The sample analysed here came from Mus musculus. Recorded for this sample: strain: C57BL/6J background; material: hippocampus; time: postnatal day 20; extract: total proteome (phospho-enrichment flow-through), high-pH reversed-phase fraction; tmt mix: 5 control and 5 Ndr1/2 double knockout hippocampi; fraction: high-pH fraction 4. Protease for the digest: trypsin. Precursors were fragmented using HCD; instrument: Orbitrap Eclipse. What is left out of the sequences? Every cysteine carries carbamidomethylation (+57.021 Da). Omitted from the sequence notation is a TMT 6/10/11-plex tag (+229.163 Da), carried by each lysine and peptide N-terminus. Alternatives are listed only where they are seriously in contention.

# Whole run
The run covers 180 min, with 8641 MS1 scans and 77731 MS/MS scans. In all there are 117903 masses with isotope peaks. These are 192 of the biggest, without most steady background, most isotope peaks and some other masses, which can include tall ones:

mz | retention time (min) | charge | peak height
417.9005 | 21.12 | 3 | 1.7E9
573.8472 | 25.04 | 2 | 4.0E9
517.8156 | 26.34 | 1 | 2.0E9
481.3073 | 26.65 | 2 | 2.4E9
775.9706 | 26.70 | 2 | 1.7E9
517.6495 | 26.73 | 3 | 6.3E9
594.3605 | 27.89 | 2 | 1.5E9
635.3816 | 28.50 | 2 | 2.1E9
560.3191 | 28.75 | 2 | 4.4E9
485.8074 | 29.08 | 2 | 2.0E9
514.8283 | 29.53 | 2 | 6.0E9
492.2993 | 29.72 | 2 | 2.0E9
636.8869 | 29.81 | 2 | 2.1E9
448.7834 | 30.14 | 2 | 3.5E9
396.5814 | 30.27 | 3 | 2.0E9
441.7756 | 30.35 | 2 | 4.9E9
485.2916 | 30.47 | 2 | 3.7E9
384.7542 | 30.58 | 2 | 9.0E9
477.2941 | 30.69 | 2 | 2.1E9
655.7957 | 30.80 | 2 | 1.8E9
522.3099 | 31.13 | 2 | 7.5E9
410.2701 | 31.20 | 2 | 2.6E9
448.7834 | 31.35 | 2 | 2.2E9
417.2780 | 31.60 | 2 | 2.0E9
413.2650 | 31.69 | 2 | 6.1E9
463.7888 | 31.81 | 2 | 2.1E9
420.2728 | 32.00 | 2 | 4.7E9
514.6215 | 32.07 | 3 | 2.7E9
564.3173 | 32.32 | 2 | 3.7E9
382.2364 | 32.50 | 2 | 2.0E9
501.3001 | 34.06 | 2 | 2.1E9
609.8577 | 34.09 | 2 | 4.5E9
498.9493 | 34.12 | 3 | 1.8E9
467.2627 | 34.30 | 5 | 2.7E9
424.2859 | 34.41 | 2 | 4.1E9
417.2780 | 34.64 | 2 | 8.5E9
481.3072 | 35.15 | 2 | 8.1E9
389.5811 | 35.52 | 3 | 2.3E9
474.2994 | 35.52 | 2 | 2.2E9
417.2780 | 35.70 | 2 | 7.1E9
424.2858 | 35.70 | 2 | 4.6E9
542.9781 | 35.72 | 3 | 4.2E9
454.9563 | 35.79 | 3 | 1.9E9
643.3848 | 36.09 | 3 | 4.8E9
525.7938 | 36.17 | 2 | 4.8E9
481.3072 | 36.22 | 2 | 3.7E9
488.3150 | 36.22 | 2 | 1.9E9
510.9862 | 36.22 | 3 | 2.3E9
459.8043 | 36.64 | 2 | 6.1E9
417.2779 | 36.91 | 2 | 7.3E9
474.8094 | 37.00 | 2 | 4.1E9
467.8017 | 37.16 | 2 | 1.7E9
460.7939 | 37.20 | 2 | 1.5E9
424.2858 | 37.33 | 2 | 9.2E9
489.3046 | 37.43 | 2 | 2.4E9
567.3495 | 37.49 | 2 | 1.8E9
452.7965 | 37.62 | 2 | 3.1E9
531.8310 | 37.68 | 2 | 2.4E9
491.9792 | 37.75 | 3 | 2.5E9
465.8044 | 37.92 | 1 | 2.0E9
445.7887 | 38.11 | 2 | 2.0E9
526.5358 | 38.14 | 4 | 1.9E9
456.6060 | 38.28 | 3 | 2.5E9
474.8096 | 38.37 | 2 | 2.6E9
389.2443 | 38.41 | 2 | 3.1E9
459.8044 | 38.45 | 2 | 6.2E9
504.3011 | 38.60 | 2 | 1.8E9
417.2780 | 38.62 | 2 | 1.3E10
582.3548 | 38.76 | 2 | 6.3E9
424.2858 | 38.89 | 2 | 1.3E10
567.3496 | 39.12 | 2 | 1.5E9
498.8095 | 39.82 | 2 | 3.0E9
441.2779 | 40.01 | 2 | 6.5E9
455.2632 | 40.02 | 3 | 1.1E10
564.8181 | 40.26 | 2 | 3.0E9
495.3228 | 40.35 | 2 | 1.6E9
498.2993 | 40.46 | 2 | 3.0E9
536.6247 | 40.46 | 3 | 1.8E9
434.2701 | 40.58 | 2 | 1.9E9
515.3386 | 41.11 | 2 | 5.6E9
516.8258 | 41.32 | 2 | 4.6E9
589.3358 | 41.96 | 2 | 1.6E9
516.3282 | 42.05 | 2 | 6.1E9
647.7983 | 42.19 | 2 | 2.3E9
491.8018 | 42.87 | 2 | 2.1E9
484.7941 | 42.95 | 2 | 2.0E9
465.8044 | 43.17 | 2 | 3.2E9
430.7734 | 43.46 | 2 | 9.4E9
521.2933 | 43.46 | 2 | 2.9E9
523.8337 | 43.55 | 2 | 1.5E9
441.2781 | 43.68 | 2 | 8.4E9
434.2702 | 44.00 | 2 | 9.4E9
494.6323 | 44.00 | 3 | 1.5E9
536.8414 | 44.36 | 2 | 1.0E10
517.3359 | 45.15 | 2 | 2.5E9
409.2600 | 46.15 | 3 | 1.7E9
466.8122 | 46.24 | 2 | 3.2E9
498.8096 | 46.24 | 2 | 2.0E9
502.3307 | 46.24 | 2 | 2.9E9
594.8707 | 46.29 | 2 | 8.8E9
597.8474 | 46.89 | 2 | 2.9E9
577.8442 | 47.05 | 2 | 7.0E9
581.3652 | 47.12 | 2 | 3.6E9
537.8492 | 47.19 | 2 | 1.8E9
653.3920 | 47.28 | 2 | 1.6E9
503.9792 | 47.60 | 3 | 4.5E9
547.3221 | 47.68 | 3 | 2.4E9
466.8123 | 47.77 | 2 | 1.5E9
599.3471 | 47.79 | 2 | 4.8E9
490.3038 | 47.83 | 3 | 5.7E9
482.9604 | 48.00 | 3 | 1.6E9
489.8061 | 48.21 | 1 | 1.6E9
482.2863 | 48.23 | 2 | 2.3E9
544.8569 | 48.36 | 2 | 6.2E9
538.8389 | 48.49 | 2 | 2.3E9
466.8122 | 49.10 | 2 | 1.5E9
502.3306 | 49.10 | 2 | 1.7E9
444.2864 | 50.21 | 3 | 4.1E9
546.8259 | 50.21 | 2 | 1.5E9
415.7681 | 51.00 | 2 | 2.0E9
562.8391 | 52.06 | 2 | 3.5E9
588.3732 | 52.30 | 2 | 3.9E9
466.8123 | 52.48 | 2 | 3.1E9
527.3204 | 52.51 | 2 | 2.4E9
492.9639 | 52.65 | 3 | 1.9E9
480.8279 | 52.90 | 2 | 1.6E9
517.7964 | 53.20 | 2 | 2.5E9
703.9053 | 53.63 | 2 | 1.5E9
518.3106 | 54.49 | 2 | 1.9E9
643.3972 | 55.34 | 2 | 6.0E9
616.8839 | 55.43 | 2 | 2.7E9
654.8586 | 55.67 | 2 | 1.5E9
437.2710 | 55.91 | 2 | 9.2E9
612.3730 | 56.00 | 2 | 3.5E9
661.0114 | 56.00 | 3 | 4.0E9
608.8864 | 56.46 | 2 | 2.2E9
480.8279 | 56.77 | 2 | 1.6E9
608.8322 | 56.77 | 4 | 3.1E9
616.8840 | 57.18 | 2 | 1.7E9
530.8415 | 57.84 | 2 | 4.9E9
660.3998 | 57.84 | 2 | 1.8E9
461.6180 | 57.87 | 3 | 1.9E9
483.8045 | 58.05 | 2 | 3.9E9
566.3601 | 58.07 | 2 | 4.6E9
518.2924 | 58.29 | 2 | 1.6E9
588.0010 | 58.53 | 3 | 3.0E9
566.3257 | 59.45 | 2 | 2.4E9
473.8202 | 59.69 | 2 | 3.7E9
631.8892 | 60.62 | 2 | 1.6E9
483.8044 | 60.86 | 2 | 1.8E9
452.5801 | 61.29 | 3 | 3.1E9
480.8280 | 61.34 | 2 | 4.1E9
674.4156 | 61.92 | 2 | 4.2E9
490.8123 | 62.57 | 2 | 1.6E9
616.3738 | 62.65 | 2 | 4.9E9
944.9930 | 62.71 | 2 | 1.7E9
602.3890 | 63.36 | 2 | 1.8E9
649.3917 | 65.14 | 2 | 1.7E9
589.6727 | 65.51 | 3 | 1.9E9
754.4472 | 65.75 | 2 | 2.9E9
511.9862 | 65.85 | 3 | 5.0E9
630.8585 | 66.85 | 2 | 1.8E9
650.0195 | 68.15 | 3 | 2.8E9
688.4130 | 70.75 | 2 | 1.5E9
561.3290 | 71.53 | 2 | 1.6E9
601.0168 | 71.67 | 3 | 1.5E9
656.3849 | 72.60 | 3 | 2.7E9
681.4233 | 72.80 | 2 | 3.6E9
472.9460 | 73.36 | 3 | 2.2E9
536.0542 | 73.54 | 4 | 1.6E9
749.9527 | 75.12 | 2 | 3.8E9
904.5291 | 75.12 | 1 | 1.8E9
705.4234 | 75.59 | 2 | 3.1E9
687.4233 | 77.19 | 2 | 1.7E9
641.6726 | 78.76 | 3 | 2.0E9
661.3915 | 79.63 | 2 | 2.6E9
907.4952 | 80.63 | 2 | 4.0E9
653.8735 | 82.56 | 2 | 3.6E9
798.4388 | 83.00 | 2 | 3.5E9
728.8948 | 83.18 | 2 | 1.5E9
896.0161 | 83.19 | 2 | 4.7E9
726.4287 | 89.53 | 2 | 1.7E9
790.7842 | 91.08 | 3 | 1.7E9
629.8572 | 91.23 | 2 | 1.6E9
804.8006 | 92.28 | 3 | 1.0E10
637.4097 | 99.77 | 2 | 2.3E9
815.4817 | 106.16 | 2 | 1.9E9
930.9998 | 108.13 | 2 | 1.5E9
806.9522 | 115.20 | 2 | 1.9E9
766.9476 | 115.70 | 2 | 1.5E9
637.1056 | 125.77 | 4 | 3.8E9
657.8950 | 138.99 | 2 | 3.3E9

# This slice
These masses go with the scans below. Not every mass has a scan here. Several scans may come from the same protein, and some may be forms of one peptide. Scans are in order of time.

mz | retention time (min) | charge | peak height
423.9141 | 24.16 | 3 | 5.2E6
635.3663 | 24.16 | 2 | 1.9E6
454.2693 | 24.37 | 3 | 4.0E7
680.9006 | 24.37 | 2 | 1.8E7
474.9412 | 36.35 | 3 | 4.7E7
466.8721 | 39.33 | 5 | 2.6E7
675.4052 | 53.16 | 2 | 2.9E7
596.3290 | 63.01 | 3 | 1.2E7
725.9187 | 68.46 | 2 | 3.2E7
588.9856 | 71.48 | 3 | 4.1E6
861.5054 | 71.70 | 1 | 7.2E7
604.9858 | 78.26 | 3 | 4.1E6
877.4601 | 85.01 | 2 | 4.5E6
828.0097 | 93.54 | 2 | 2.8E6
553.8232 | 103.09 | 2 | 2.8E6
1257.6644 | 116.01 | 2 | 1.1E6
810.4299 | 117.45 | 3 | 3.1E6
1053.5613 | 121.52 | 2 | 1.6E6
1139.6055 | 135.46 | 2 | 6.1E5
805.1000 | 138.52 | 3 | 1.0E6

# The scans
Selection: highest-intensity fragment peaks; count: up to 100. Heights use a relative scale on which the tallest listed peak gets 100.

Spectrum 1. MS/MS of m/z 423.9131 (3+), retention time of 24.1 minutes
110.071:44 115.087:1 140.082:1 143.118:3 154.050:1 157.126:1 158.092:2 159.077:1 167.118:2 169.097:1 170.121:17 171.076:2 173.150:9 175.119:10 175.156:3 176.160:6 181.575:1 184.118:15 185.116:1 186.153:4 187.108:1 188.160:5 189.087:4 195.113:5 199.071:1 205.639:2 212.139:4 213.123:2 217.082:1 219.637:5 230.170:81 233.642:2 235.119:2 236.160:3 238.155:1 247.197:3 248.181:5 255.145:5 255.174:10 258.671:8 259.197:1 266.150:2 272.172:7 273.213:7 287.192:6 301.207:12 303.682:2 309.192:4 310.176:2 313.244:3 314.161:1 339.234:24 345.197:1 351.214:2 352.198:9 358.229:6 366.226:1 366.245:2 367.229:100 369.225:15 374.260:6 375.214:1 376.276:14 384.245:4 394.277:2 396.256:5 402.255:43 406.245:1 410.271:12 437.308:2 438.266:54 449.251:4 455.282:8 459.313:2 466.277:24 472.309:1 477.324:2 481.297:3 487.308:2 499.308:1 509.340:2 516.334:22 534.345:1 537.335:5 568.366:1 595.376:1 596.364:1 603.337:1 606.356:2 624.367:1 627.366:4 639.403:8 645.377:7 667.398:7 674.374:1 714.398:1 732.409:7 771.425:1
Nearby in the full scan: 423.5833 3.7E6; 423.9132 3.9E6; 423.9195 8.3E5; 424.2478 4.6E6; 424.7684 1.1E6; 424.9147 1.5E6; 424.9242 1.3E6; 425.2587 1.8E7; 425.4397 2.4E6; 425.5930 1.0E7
Putative IDs:
#1 ATPPAHPPPR (confidence 99%)
Source protein: Alpha-tubulin N-acetyltransferase 1 (Atat1, Q8K341)
Labelled peaks: Imm-H 110.071 | y1-NH3 158.092 | y1 175.119 | y3++ 185.116 | intact tag 230.170 | y4++ 233.642 | y2-NH3 255.145 | int(PPA) 266.150 | y2 272.172 | a1 273.213 | b1 301.207 | y3-H2O 351.214 | y3-NH3 352.198 | y3 369.225 | a2 374.260 | b2-H2O 384.245 | b2 402.255 | y4-NH3 449.251 | y4 466.277 | b3-H2O 481.297 | b3 499.308 | a4 568.366 | b4 596.364 | y5 603.337 | a5 639.403 | b5 667.398 | y6 674.374 | y7 771.425

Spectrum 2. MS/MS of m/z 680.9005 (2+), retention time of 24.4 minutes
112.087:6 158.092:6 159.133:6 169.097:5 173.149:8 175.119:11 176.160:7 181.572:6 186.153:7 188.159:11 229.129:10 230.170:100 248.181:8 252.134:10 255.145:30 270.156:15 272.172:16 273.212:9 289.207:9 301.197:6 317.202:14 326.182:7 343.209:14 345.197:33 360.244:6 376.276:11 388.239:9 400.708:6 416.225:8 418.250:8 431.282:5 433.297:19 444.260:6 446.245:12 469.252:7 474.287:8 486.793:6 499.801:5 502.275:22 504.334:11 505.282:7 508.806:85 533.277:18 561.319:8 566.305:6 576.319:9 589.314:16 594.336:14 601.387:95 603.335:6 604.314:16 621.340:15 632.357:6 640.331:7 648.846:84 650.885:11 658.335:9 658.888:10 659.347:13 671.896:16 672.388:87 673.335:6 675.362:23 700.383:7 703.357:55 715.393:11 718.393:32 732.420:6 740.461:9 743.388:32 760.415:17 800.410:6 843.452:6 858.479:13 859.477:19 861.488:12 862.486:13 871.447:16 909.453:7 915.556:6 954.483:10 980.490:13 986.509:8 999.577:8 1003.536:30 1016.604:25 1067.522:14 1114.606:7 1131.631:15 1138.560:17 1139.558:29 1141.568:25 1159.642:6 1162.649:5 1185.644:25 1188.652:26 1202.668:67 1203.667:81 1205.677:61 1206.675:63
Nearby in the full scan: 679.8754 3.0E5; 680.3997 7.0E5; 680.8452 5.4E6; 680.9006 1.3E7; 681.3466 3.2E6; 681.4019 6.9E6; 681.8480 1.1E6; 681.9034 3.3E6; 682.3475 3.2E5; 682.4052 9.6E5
Putative IDs:
#1 DTSARPAGK (confidence 99%)
Source protein: Alpha-tubulin N-acetyltransferase 1 (Atat1, Q8K341)
Labelled peaks: Imm-R-NH3 112.087 | intact tag 230.170 | y4++ 301.197 | a1 317.202 | b1 345.197 | y1 376.276 | int(TSAR) 416.225 | a2 418.250 | y2 433.297 | b2 446.245 | y8-H2O++ 499.801 | y3 504.334 | a3 505.282 | y8++ 508.806 | b3 533.277 | a4 576.319 | y4 601.387 | b4 604.314 | precursor-H2O++ 671.896 | precursor-NH3++ 672.388 | a5 732.420 | y5-NH3 740.461 | b5-NH3 743.388 | b5 760.415 | y7 915.556 | y8-NH3 999.577 | y8 1016.604
Apparently also in the isolation window: SANSNPAM[Oxidation]APR/2 at m/z 680.85, with y1 175.119 | y2 272.172 | y3 343.209 | b2 388.239 | b4 589.314 | y6 658.335 | b5 703.357 | b6 800.410 | b7 871.447

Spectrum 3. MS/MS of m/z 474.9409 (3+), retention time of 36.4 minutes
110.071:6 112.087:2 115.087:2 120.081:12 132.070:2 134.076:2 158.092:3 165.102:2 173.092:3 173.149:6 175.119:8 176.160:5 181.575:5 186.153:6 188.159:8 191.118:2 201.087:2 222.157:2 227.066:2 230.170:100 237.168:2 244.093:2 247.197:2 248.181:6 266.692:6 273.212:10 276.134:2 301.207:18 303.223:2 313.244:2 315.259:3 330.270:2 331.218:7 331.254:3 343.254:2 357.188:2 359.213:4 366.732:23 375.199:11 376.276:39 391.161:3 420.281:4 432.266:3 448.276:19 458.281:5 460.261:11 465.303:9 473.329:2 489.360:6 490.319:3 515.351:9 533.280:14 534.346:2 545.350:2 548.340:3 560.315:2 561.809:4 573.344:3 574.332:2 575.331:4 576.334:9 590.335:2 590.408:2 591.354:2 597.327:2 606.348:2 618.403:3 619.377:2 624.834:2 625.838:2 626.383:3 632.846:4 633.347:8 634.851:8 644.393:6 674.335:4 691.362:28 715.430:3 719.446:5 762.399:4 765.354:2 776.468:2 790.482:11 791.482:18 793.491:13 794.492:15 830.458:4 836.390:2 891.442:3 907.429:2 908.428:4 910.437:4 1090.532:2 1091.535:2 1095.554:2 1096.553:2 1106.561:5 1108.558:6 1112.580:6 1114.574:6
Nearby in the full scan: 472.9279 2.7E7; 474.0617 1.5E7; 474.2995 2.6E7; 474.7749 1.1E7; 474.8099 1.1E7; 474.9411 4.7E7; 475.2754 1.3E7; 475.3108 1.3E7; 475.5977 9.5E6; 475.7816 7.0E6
Putative IDs:
#1 AFQDAERK (confidence 99%)
Source protein: RIKEN cDNA D430041D05 gene (D430041D05Rik, A0A2R8VKG2)
Labelled peaks: Imm-R-NH3 112.087 | Imm-F 120.081 | intact tag 230.170 | y2++ 266.692 | a1 273.212 | b1 301.207 | int(AER) 357.188 | y4++ 366.732 | y1 376.276 | int(FQD) 391.161 | a2 420.281 | b2 448.276 | y2-NH3 515.351 | a3 548.340 | y7++ 561.809 | b3 576.334 | y3-NH3 644.393 | b4-NH3 674.335 | b4 691.362 | y4-NH3 715.430 | b5 762.399 | y5-NH3 830.458 | b6 891.442

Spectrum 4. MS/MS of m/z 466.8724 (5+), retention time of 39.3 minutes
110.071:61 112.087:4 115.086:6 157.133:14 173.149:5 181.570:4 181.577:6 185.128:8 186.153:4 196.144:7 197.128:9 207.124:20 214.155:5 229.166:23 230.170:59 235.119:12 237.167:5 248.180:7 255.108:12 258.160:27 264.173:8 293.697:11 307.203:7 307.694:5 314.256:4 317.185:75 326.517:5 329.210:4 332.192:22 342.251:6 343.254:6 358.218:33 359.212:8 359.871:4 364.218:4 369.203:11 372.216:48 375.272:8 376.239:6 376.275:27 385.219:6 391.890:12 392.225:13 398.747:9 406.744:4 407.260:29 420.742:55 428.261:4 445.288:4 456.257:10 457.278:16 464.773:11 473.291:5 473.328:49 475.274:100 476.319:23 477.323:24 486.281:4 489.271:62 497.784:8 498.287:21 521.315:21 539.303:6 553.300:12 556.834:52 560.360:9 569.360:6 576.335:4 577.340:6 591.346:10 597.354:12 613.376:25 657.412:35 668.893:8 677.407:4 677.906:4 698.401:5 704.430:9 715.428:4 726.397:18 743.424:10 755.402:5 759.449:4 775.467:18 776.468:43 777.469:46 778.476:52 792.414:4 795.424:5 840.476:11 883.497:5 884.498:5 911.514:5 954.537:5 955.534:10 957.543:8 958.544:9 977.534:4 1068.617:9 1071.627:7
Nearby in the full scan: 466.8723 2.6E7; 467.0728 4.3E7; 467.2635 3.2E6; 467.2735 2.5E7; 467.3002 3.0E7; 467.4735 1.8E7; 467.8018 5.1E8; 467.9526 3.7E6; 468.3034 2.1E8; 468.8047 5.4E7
Putative IDs:
#1 ERVEPHQLAIDRPSPK (confidence 99%)
Source protein: Alpha-tubulin N-acetyltransferase 1 (Atat1, Q8K341)
Labelled peaks: Imm-H 110.071 | Imm-R-NH3 112.087 | int(LA-CO) 157.133 | int(LA) 185.128 | int(PH-CO) 207.124 | intact tag 230.170 | int(PH) 235.119 | y2++ 237.167 | b2++ 258.160 | b3++ 307.694 | b6+++ 326.517 | y4++ 329.210 | b1 359.212 | b7+++ 369.203 | b4++ 372.216 | y1 376.275 | int(RVE) 385.219 | y5-NH3++ 398.747 | y5++ 407.260 | b5++ 420.742 | y6-NH3++ 456.257 | y6++ 464.773 | y2 473.328 | b6++ 489.271 | b2-NH3 498.287 | y7++ 521.315 | b7++ 553.300 | y8++ 556.834 | y3 560.360 | b3-NH3 597.354 | y9++ 613.376 | y4 657.412 | y10-NH3++ 668.893 | y10++ 677.407 | y10++ isotope 677.906 | a4 715.428 | b4-NH3 726.397 | b4 743.424 | b5 840.476 | y6-NH3 911.514 | b6 977.534

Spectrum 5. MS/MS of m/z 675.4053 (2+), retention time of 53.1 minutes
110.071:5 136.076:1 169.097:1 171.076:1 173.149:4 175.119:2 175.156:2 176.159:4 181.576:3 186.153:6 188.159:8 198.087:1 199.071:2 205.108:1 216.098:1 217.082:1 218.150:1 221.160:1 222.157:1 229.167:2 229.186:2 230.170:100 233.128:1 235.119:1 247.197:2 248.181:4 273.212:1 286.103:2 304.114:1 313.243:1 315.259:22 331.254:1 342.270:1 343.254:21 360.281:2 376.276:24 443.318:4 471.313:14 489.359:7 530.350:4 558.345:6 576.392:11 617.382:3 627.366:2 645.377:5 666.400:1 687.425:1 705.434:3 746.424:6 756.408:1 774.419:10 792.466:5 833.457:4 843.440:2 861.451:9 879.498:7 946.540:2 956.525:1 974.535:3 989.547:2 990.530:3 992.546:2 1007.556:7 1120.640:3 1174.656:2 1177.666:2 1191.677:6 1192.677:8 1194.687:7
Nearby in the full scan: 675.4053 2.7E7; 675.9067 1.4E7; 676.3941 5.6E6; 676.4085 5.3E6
Putative IDs:
#1 IQSSESLK (confidence 90%)
#2 LQSSESLK (confidence 5%)
Source protein: RIKEN cDNA D430041D05 gene (D430041D05Rik, A0A2R8VKG2)
Labelled peaks (best match): int(QS-H2O) 198.087 | int(SE-H2O) 199.071 | int(QS) 216.098 | int(SE) 217.082 | intact tag 230.170 | int(SSE-H2O) 286.103 | int(SSE) 304.114 | a1 315.259 | b1 343.254 | y1 376.276 | a2 443.318 | b2 471.313 | y2 489.359 | a3 530.350 | b3 558.345 | y3 576.392 | a4 617.382 | b4-H2O 627.366 | b4 645.377 | precursor-H2O++ 666.400 | y4-H2O 687.425 | y4 705.434 | a5 746.424 | b5-H2O 756.408 | b5 774.419 | y5 792.466 | a6 833.457 | b6-H2O 843.440 | b6 861.451 | y6 879.498 | a7 946.540 | b7-H2O 956.525 | b7 974.535 | y7-H2O 989.547 | y7-NH3 990.530 | y7 1007.556

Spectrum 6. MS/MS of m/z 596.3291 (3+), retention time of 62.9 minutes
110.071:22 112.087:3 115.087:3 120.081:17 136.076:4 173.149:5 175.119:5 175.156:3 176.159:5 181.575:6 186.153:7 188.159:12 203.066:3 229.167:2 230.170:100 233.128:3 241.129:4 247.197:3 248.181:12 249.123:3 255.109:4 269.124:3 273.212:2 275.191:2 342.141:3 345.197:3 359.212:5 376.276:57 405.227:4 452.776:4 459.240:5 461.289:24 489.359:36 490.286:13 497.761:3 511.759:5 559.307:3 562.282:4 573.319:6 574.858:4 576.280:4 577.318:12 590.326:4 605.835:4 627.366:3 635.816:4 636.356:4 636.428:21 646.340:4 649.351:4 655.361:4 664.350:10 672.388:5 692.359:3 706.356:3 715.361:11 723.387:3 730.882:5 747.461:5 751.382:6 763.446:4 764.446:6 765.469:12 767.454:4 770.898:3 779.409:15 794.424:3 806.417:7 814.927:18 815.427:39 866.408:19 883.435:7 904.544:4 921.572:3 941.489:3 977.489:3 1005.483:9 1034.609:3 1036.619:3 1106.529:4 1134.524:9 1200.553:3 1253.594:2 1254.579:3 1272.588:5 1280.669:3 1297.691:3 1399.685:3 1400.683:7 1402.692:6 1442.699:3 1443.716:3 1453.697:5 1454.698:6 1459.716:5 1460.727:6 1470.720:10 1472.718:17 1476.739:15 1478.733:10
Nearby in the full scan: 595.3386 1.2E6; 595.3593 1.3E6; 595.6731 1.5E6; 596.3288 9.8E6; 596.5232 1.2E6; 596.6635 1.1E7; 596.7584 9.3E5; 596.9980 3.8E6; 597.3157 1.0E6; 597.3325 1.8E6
Putative IDs:
#1 PYSSSDREFLK (confidence 99%)
Source protein: Alpha-tubulin N-acetyltransferase 1 (Atat1, Q8K341)
Labelled peaks: Imm-R-NH3 112.087 | Imm-F 120.081 | Imm-Y 136.076 | intact tag 230.170 | y1 376.276 | y5-NH3++ 452.776 | y5++ 461.289 | y2 489.359 | b2 490.286 | b7++ 511.759 | b3-H2O 559.307 | b8++ 576.280 | b3 577.318 | precursor-H2O+++ 590.326 | y8++ 605.835 | a4 636.356 | y3 636.428 | b4-H2O 646.340 | y9++ 649.351 | b4 664.350 | b10++ 706.356 | a5 723.387 | y10++ 730.882 | y4-H2O 747.461 | b5 751.382 | y4 765.469 | b6 866.408 | y5-NH3 904.544 | y5 921.572 | b7-NH3 1005.483 | b8-NH3 1134.524 | y9-NH3 1280.669 | y9 1297.691

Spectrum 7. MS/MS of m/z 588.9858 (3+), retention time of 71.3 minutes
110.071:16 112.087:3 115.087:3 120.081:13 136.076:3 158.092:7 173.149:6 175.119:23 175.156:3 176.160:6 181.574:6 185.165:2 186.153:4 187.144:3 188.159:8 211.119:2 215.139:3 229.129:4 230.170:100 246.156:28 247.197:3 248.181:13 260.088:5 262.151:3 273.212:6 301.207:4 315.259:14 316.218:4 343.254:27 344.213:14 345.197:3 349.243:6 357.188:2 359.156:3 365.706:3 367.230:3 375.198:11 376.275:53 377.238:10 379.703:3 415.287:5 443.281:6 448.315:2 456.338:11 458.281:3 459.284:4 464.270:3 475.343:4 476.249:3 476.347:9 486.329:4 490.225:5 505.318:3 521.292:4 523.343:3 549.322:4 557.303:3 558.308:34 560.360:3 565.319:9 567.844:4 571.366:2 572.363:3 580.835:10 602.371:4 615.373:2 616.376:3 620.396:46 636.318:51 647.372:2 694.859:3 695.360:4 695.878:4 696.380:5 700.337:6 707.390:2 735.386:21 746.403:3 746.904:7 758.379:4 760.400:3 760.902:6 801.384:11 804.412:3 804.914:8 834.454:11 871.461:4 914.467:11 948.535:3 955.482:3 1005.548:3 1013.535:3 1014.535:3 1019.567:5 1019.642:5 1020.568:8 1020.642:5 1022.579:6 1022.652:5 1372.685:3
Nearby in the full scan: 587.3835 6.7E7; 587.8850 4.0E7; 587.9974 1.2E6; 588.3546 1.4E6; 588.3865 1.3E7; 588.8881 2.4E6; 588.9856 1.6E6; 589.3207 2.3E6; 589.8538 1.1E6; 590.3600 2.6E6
Putative IDs:
#1 FSGDVVLTARDEAR (confidence 99%)
Source protein: Carbonyl reductase [NADPH] 3 (Cbr3, Q8K354)
Labelled peaks: Imm-R-NH3 112.087 | Imm-F 120.081 | y1-NH3 158.092 | y1 175.119 | y2-NH3 229.129 | intact tag 230.170 | y2 246.156 | int(SGD) 260.088 | a1 349.243 | y3-H2O 357.188 | int(SGDV) 359.156 | y3 375.198 | b1 377.238 | b2 464.270 | y4 490.225 | b3 521.292 | y10++ 565.319 | b4 636.318 | y13++ 694.859 | y13++ isotope 695.360 | b11++ 695.878 | b11++ isotope 696.380 | y6-NH3 700.337 | a5 707.390 | b5 735.386 | b12++ 760.400 | y7-NH3 801.384 | b6 834.454 | y8-NH3 914.467 | y9-NH3 1013.535 | y9-NH3 isotope 1014.535

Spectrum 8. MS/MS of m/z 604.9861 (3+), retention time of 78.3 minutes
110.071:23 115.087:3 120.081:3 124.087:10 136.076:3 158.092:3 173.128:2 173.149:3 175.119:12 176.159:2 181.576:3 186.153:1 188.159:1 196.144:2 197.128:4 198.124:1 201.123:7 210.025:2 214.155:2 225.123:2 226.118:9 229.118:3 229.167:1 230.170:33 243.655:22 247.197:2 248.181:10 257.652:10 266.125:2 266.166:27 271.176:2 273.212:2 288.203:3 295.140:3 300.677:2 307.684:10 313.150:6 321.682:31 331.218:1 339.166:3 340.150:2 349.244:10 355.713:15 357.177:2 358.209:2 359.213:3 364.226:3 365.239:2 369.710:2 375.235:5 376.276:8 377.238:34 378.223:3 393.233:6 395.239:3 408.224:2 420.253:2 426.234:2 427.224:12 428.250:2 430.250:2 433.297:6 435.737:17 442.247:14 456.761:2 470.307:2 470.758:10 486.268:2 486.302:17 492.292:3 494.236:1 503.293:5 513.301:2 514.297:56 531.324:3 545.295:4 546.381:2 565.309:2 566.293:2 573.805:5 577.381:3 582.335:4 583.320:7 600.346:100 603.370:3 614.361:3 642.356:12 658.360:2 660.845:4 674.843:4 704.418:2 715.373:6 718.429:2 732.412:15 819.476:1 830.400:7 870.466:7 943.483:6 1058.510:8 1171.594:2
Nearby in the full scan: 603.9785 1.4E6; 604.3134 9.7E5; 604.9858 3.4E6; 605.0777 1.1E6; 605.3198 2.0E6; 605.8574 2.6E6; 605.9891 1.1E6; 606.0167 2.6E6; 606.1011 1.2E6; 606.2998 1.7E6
Putative IDs:
#1 FHQLDIDDPQSIR (confidence 99%)
Source protein: Carbonyl reductase [NADPH] 3 (Cbr3, Q8K354)
Labelled peaks: Imm-H 110.071 | Imm-F 120.081 | y1-NH3 158.092 | int(SI-CO) 173.128 | y1 175.119 | int(PQ-CO) 198.124 | int(SI) 201.123 | int(PQ) 226.118 | int(LD) 229.118 | intact tag 230.170 | b2++ 257.652 | int(HQ) 266.125 | y2-NH3 271.176 | y2 288.203 | int(PQS-H2O) 295.140 | y5++ 300.677 | int(PQS) 313.150 | b3++ 321.682 | a1 349.244 | int(QLD) 357.177 | y3-NH3 358.209 | b4-NH3++ 369.710 | y3 375.235 | b1 377.238 | b4++ 378.223 | int(PQSI) 426.234 | b5-NH3++ 427.224 | b5++ 435.737 | y4-NH3 486.268 | a2 486.302 | int(HQLD) 494.236 | y4 503.293 | b2 514.297 | y5-H2O 582.335 | y5-NH3 583.320 | y5 600.346 | a3 614.361 | b3 642.356 | y6 715.373 | y7 830.400 | b5 870.466 | y8 943.483 | y9 1058.510 | y10 1171.594

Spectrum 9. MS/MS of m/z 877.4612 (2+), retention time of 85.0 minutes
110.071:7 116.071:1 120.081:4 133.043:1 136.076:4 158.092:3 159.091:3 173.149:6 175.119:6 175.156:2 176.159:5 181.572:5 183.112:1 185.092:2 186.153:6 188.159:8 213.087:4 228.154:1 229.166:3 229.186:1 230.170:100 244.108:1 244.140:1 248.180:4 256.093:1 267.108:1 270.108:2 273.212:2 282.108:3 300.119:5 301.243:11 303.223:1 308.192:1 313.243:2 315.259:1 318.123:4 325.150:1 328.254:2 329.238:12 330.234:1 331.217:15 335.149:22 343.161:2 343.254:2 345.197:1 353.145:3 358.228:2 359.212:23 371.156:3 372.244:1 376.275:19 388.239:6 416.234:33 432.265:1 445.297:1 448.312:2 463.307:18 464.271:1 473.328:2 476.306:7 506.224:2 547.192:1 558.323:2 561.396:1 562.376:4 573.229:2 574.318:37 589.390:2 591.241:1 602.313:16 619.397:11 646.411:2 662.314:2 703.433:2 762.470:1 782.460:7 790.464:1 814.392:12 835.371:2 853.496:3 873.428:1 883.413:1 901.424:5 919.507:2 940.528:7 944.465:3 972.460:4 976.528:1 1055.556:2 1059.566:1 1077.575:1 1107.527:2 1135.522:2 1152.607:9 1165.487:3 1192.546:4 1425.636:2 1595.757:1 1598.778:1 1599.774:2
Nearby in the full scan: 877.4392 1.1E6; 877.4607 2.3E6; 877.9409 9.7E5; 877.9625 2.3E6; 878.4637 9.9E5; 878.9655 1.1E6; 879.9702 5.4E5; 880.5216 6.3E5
Putative IDs:
#1 EGWPDSAYGVSK (confidence 99%)
Source protein: Carbonyl reductase [NADPH] 3 (Cbr3, Q8K354)
Labelled peaks: Imm-Y 136.076 | Imm-W 159.091 | int(PD-CO) 185.092 | int(PD) 213.087 | intact tag 230.170 | int(GW) 244.108 | int(PDS-H2O) 282.108 | int(PDS) 300.119 | a1 331.217 | b1 359.212 | int(PDSA) 371.156 | y1 376.275 | a2 388.239 | b2 416.234 | y2-H2O 445.297 | y2 463.307 | y3 562.376 | a3 574.318 | int(PDSAYG) 591.241 | b3 602.313 | y4 619.397 | y5 782.460 | b5 814.392 | y6 853.496 | a6 873.428 | b6-H2O 883.413 | b6 901.424 | y7 940.528 | a7 944.465 | b7 972.460 | y8 1055.556 | a8 1107.527 | b8 1135.522 | y9 1152.607 | b9 1192.546

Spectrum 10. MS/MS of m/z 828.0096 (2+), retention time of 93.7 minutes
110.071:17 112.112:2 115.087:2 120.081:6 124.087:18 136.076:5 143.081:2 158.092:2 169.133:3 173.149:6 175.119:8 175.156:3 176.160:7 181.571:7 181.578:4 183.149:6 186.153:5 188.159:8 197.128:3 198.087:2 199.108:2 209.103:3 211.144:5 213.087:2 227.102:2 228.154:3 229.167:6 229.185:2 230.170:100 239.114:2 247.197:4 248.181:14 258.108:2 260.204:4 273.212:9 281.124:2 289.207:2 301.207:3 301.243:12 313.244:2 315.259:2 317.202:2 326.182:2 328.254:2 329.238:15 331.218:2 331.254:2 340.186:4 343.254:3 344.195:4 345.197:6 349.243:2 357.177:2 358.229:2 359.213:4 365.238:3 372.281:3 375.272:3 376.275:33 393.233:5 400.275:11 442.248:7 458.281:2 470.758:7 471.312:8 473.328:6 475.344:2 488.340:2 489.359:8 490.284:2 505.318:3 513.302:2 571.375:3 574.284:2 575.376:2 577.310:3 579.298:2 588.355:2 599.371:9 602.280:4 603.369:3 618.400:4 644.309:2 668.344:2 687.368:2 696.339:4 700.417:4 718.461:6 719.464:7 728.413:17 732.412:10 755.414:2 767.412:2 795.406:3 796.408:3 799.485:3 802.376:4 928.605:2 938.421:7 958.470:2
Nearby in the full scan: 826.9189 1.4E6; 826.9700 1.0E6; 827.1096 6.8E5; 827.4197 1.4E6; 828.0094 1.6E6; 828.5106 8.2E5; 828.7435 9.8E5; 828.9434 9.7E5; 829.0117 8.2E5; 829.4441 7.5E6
Putative IDs:
#1 VAAQEVPIEIK (confidence 85%)
Source protein: Acyl-coenzyme A thioesterase 8 (Acot8, P58137)
Labelled peaks: intact tag 230.170 | a1 301.243 | b1 329.238 | int(PIE) 340.186 | int(QEV) 357.177 | a2 372.281 | y1 376.275 | b2 400.275 | b3 471.312 | y2 489.359 | a4 571.375 | b4 599.371 | y3 618.400 | a5 700.417 | b5 728.413

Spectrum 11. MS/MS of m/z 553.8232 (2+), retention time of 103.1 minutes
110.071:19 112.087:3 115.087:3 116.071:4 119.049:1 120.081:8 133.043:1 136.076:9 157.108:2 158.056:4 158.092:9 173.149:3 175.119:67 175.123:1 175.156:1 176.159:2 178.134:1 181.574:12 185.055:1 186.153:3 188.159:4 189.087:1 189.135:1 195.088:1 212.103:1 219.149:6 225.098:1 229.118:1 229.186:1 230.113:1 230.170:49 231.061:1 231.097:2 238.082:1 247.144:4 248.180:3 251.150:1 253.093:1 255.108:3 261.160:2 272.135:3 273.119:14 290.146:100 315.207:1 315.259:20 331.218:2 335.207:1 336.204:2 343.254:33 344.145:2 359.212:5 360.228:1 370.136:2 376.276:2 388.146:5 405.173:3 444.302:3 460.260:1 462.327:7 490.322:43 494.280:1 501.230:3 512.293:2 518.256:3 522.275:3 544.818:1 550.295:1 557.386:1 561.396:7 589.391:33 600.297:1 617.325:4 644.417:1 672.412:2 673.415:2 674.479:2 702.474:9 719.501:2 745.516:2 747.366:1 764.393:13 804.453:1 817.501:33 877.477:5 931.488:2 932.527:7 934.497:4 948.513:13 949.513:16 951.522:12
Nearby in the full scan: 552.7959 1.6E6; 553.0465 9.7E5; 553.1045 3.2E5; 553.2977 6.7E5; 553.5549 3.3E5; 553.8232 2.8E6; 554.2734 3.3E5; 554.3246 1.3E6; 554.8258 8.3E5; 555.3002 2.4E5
Putative IDs:
#1 LFVLDDR (confidence 99%)
Source protein: Alpha-tubulin N-acetyltransferase 1 (Atat1, Q8K341)
Labelled peaks: Imm-R-NH3 112.087 | Imm-F 120.081 | y1-H2O 157.108 | y1-NH3 158.092 | y1 175.119 | int(FV-CO) 219.149 | int(LD) 229.118 | intact tag 230.170 | int(DD) 231.061 | int(FV) 247.144 | y2-H2O 272.135 | y2-NH3 273.119 | y2 290.146 | a1 315.259 | b1 343.254 | int(LDD) 344.145 | int(FVL) 360.228 | y3-NH3 388.146 | y3 405.173 | a2 462.327 | b2 490.322 | y4-NH3 501.230 | y4 518.256 | precursor-H2O++ 544.818 | a3 561.396 | b3 589.391 | y5-NH3 600.297 | y5 617.325 | a4 674.479 | b4 702.474 | y6-NH3 747.366 | y6 764.393 | b5 817.501 | b6 932.527

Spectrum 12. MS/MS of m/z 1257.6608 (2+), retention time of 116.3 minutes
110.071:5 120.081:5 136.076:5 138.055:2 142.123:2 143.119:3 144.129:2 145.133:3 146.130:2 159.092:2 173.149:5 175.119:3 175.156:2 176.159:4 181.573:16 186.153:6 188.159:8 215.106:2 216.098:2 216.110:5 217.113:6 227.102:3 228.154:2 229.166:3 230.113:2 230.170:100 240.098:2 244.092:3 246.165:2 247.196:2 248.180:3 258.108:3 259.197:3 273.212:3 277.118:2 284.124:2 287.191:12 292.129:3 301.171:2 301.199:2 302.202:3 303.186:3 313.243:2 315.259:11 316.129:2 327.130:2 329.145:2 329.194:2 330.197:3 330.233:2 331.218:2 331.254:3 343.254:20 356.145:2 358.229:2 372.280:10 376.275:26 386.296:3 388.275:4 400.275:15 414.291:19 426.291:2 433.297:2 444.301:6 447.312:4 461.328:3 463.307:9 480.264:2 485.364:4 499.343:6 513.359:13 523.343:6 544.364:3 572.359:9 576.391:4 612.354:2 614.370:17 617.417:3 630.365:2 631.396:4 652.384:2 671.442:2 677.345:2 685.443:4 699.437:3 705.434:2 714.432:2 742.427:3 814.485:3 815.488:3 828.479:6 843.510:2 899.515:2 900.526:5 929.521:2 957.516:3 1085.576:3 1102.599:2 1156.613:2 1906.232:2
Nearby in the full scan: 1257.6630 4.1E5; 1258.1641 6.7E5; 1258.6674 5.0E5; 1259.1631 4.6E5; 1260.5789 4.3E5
Putative IDs:
#1 LAVWEAAQNGTDEGPEGLAK (confidence 99%)
Source protein: Ubiquitin-associated protein 2 (Ubap2, Q91VX2)
Labelled peaks: Imm-W 159.092 | intact tag 230.170 | int(EGP) 284.124 | a1 315.259 | b1 343.254 | y1 376.275 | a2 386.296 | b2 414.291 | y2 447.312 | a3 485.364 | b3 513.359 | y4 617.417 | a4 671.442 | b4 699.437 | b5 828.479 | y6 843.510 | b6 899.515 | y7 900.526
Apparently also in the isolation window: LTQIETGENVTGM[Oxidation]ELEFK/2 at m/z 1257.16, with b2 444.301 | y2 523.343 | b3 572.359 | y3 652.384 | b4 685.443 | b5 814.485

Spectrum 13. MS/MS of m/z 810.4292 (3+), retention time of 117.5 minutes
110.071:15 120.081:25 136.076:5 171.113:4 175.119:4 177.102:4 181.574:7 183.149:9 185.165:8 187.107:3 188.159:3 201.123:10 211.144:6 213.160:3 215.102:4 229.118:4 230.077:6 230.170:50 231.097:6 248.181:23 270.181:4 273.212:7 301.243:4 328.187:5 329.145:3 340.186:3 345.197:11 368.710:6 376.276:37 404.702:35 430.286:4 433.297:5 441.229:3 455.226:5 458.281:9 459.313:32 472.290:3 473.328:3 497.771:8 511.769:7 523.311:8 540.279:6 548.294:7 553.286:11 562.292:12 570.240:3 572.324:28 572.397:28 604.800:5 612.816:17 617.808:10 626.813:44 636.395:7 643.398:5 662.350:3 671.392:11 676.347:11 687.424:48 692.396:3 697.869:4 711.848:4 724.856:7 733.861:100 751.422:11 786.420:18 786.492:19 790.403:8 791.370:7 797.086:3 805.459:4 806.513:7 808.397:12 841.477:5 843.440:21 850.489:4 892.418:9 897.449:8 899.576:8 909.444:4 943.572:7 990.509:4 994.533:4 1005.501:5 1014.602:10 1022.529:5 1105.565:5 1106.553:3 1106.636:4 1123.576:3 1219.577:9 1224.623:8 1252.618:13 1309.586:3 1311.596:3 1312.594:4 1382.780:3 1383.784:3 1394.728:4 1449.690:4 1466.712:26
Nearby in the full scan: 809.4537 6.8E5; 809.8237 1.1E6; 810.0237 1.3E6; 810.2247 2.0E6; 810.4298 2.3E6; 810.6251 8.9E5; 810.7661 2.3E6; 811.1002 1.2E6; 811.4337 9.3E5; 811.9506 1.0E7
Putative IDs:
#1 FRCDTLTEVDLVDLM[Oxidation]K (confidence 99%)
Source protein: Carbonyl reductase [NADPH] 3 (Cbr3, Q8K354)
Labelled peaks: Imm-F 120.081 | int(LV-CO) 185.165 | int(VD-CO) 187.107 | int(EV-CO) 201.123 | int(LV) 213.160 | int(VD) 215.102 | int(EV) 229.118 | intact tag 230.170 | int(TE) 231.097 | int(VDL) 328.187 | y1 376.276 | b4++ 404.702 | b5++ 455.226 | y2-CH4SO 459.313 | b6++ 511.769 | y2 523.311 | b7-H2O++ 553.286 | b7++ 562.292 | y3-CH4SO 572.397 | b8-H2O++ 617.808 | b8++ 626.813 | y3 636.395 | b9++ 676.347 | y4-CH4SO 687.424 | b10-H2O++ 724.856 | b10++ 733.861 | y4 751.422 | y5-CH4SO 786.492 | b11++ 790.403 | b4-NH3 791.370 | b4 808.397 | y5 850.489 | b5-NH3 892.418 | b13++ 897.449 | y6-CH4SO 899.576 | b5 909.444 | a6 994.533 | b6-NH3 1005.501 | y7-CH4SO 1014.602 | b6 1022.529 | b7-H2O 1105.565 | b7-NH3 1106.553 | b7 1123.576 | a8 1224.623 | b8 1252.618 | b10-NH3 1449.690 | b10 1466.712

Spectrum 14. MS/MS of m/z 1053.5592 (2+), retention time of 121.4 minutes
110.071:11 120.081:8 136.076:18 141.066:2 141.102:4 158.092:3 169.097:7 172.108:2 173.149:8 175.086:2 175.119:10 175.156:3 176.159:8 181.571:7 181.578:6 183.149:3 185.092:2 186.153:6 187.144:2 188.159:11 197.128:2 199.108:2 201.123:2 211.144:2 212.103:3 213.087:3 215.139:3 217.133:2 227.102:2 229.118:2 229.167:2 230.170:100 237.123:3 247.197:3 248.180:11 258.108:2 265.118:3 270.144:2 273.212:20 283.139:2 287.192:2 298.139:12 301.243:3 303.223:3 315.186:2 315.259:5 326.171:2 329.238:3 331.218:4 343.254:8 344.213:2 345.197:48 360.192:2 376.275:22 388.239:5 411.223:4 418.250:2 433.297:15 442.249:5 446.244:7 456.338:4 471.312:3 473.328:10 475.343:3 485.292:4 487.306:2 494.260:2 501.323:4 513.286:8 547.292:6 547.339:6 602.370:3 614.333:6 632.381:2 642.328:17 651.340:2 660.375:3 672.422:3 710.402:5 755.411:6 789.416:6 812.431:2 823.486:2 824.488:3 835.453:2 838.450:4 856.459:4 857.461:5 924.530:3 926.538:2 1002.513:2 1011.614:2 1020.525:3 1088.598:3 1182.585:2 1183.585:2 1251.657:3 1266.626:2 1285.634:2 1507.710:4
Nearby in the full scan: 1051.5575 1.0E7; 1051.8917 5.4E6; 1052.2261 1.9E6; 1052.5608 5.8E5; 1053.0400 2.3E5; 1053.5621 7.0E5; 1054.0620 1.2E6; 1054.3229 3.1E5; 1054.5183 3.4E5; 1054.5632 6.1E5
Putative IDs:
#1 DPAELTYYTLYNGK (confidence 99%)
Source protein: RIKEN cDNA D430041D05 gene (D430041D05Rik, A0A2R8VKG2)
Labelled peaks: Imm-Y 136.076 | intact tag 230.170 | int(PAE) 298.139 | b1 345.197 | y1 376.275 | int(PAEL) 411.223 | y2 433.297 | b2 442.249 | a3 485.292 | b3 513.286 | y3 547.339 | a4 614.333 | b4 642.328 | y4 710.402 | b5 755.411 | y5 823.486 | b6-H2O 838.450 | b6 856.459 | y6 924.530 | b8 1182.585 | b8 isotope 1183.585

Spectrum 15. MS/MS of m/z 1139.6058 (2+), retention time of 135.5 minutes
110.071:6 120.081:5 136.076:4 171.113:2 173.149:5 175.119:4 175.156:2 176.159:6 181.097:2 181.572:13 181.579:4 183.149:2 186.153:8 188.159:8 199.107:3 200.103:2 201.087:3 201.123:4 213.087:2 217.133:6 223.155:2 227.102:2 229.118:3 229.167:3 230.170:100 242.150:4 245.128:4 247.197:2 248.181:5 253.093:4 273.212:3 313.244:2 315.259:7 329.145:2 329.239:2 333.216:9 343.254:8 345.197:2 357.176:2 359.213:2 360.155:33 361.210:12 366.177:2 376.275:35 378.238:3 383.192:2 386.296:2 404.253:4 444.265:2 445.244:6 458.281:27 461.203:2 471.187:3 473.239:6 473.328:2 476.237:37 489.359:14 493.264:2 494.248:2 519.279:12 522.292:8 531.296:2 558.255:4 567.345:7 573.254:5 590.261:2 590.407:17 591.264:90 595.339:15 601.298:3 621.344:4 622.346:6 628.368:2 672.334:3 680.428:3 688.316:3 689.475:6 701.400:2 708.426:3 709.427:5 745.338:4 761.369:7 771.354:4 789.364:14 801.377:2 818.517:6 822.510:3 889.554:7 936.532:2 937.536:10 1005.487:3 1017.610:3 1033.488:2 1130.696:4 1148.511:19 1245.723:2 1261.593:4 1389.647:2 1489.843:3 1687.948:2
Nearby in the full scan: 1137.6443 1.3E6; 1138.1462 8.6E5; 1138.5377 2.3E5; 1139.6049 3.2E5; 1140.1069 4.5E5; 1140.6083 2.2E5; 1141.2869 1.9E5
Putative IDs:
#1 MDDPTPFDIQAEVTLK (confidence 99%)
Source protein: Carbonyl reductase [NADPH] 3 (Cbr3, Q8K354)
Labelled peaks: Imm-F 120.081 | int(PT-CO) 171.113 | int(PT-H2O) 181.097 | int(PT) 199.107 | int(QA) 200.103 | int(AE) 201.087 | int(VT) 201.123 | int(DP) 213.087 | int(PF-CO) 217.133 | int(DI) 229.118 | intact tag 230.170 | int(IQ) 242.150 | int(PF) 245.128 | int(QAE) 329.145 | a1 333.216 | int(DIQ) 357.176 | int(PFD) 360.155 | b1 361.210 | y1 376.275 | int(TPFD) 461.203 | int(PFDI) 473.239 | b2 476.237 | y2 489.359 | int(PTPFD) 558.255 | b3-H2O 573.254 | y3 590.407 | b3 591.264 | int(PFDIQ) 601.298 | int(PFDIQA) 672.334 | b4 688.316 | y4 689.475 | a5 761.369 | b5-H2O 771.354 | b5 789.364 | y5 818.517 | y6 889.554 | a7 1005.487 | y7 1017.610 | b7 1033.488 | y8 1130.696 | b8 1148.511 | y9 1245.723 | b9 1261.593 | b10 1389.647 | y11 1489.843 | y13 1687.948

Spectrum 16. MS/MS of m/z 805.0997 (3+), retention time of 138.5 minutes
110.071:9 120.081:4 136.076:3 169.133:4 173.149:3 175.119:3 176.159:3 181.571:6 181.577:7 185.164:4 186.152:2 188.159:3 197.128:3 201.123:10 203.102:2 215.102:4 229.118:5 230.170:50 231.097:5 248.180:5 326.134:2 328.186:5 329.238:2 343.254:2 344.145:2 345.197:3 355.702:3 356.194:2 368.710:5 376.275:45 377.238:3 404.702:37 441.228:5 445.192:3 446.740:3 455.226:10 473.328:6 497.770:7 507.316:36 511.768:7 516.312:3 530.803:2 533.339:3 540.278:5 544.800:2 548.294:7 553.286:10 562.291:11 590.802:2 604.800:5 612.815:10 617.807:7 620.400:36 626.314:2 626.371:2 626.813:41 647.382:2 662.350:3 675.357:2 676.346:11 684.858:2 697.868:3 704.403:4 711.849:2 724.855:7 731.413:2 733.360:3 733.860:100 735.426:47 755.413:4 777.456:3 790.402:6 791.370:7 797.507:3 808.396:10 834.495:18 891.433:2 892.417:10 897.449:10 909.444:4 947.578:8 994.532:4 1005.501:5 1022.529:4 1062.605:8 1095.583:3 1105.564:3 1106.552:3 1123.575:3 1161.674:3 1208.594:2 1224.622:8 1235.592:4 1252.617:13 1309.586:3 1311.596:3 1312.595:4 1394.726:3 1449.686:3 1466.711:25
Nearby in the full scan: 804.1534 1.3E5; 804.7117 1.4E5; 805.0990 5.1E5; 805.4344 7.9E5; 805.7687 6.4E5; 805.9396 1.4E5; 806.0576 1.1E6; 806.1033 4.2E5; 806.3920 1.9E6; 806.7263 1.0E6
Relative to scan 13, this peptide measures about 15.99 Da lighter. The peaks in common include that scan's b8, b8++, b9++, b10, b10++, b11++, b13++ and y1. Shifted by that mass: scan 13's y2 to 507.316, y3 to 620.400, y4 to 735.426, y5 to 834.495.
Putative IDs:
#1 FRCDTLTEVDLVDLMK (confidence 99%)
Source protein: Carbonyl reductase [NADPH] 3 (Cbr3, Q8K354)
Labelled peaks: Imm-F 120.081 | int(EV-CO) 201.123 | int(TE-CO) 203.102 | int(VD) 215.102 | int(EV) 229.118 | intact tag 230.170 | int(TE) 231.097 | int(EVD-H2O) 326.134 | int(VDL) 328.186 | int(EVD) 344.145 | y1 376.275 | b1 377.238 | b4++ 404.702 | int(TEVD) 445.192 | b5++ 455.226 | y2 507.316 | b6++ 511.768 | b2-NH3 516.312 | b2 533.339 | b7-H2O++ 553.286 | b7++ 562.291 | b8-H2O++ 617.807 | y3 620.400 | b8++ 626.813 | b3-H2O 675.357 | b9++ 676.346 | b10-H2O++ 724.855 | b10++ 733.860 | y4 735.426 | b11++ 790.402 | b4-NH3 791.370 | b4 808.396 | y5 834.495 | b5-H2O 891.433 | b5-NH3 892.417 | b13++ 897.449 | b5 909.444 | y6 947.578 | a6 994.532 | b6-NH3 1005.501 | b6 1022.529 | y7 1062.605 | a7 1095.583 | b7-H2O 1105.564 | b7-NH3 1106.552 | b7 1123.575 | y8 1161.674 | a8 1224.622 | b8-NH3 1235.592 | b8 1252.617 | b10-NH3 1449.686 | b10 1466.711

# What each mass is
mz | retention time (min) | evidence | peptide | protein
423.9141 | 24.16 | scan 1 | ATPPAHPPPR | Atat1
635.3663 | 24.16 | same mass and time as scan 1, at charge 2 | ATPPAHPPPR | Atat1
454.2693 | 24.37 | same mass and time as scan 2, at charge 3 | DTSARPAGK | Atat1
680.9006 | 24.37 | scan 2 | DTSARPAGK | Atat1
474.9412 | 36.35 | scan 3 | AFQDAERK | RIKEN cDNA D430041D05 gene (A0A2R8VKG2)
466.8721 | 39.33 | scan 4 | ERVEPHQLAIDRPSPK | Atat1
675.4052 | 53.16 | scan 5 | IQSSESLK | RIKEN cDNA D430041D05 gene (A0A2R8VKG2)
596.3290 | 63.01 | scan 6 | PYSSSDREFLK | Atat1
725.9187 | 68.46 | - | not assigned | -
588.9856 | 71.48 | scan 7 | FSGDVVLTARDEAR | Cbr3
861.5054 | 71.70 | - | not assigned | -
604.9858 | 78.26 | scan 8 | FHQLDIDDPQSIR | Cbr3
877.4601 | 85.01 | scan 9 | EGWPDSAYGVSK | Cbr3
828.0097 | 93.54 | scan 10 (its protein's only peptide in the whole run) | VAAQEVPIEIK | Acot8 (rests on one peptide)
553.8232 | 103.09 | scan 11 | LFVLDDR | Atat1
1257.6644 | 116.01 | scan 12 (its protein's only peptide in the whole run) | LAVWEAAQNGTDEGPEGLAK | Ubap2 (rests on one peptide)
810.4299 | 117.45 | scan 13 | FRCDTLTEVDLVDLM[Oxidation]K | Cbr3
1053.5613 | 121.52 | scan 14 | DPAELTYYTLYNGK | RIKEN cDNA D430041D05 gene (A0A2R8VKG2)
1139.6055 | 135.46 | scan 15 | MDDPTPFDIQAEVTLK | Cbr3
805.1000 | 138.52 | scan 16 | FRCDTLTEVDLVDLMK | Cbr3

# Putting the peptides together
- Scans 1, 2, 4, 6 and 11: 5 peptides of Alpha-tubulin N-acetyltransferase 1 (Atat1, Q8K341). These scans cover residues 82-90, 104-110, 147-162, 234-244 and 260-269 of its 421 residues.
- Scans 3, 5 and 14: 3 peptides of RIKEN cDNA D430041D05 gene (D430041D05Rik, A0A2R8VKG2). These scans cover residues 1091-1098, 1221-1228 and 1376-1389 of its 2099 residues.
- Scans 7, 8, 9, 13, 15 and 16: 5 peptides of Carbonyl reductase [NADPH] 3 (Cbr3, Q8K354). These scans cover residues 29-42, 59-71, 97-112, 158-173 and 187-198 of its 277 residues.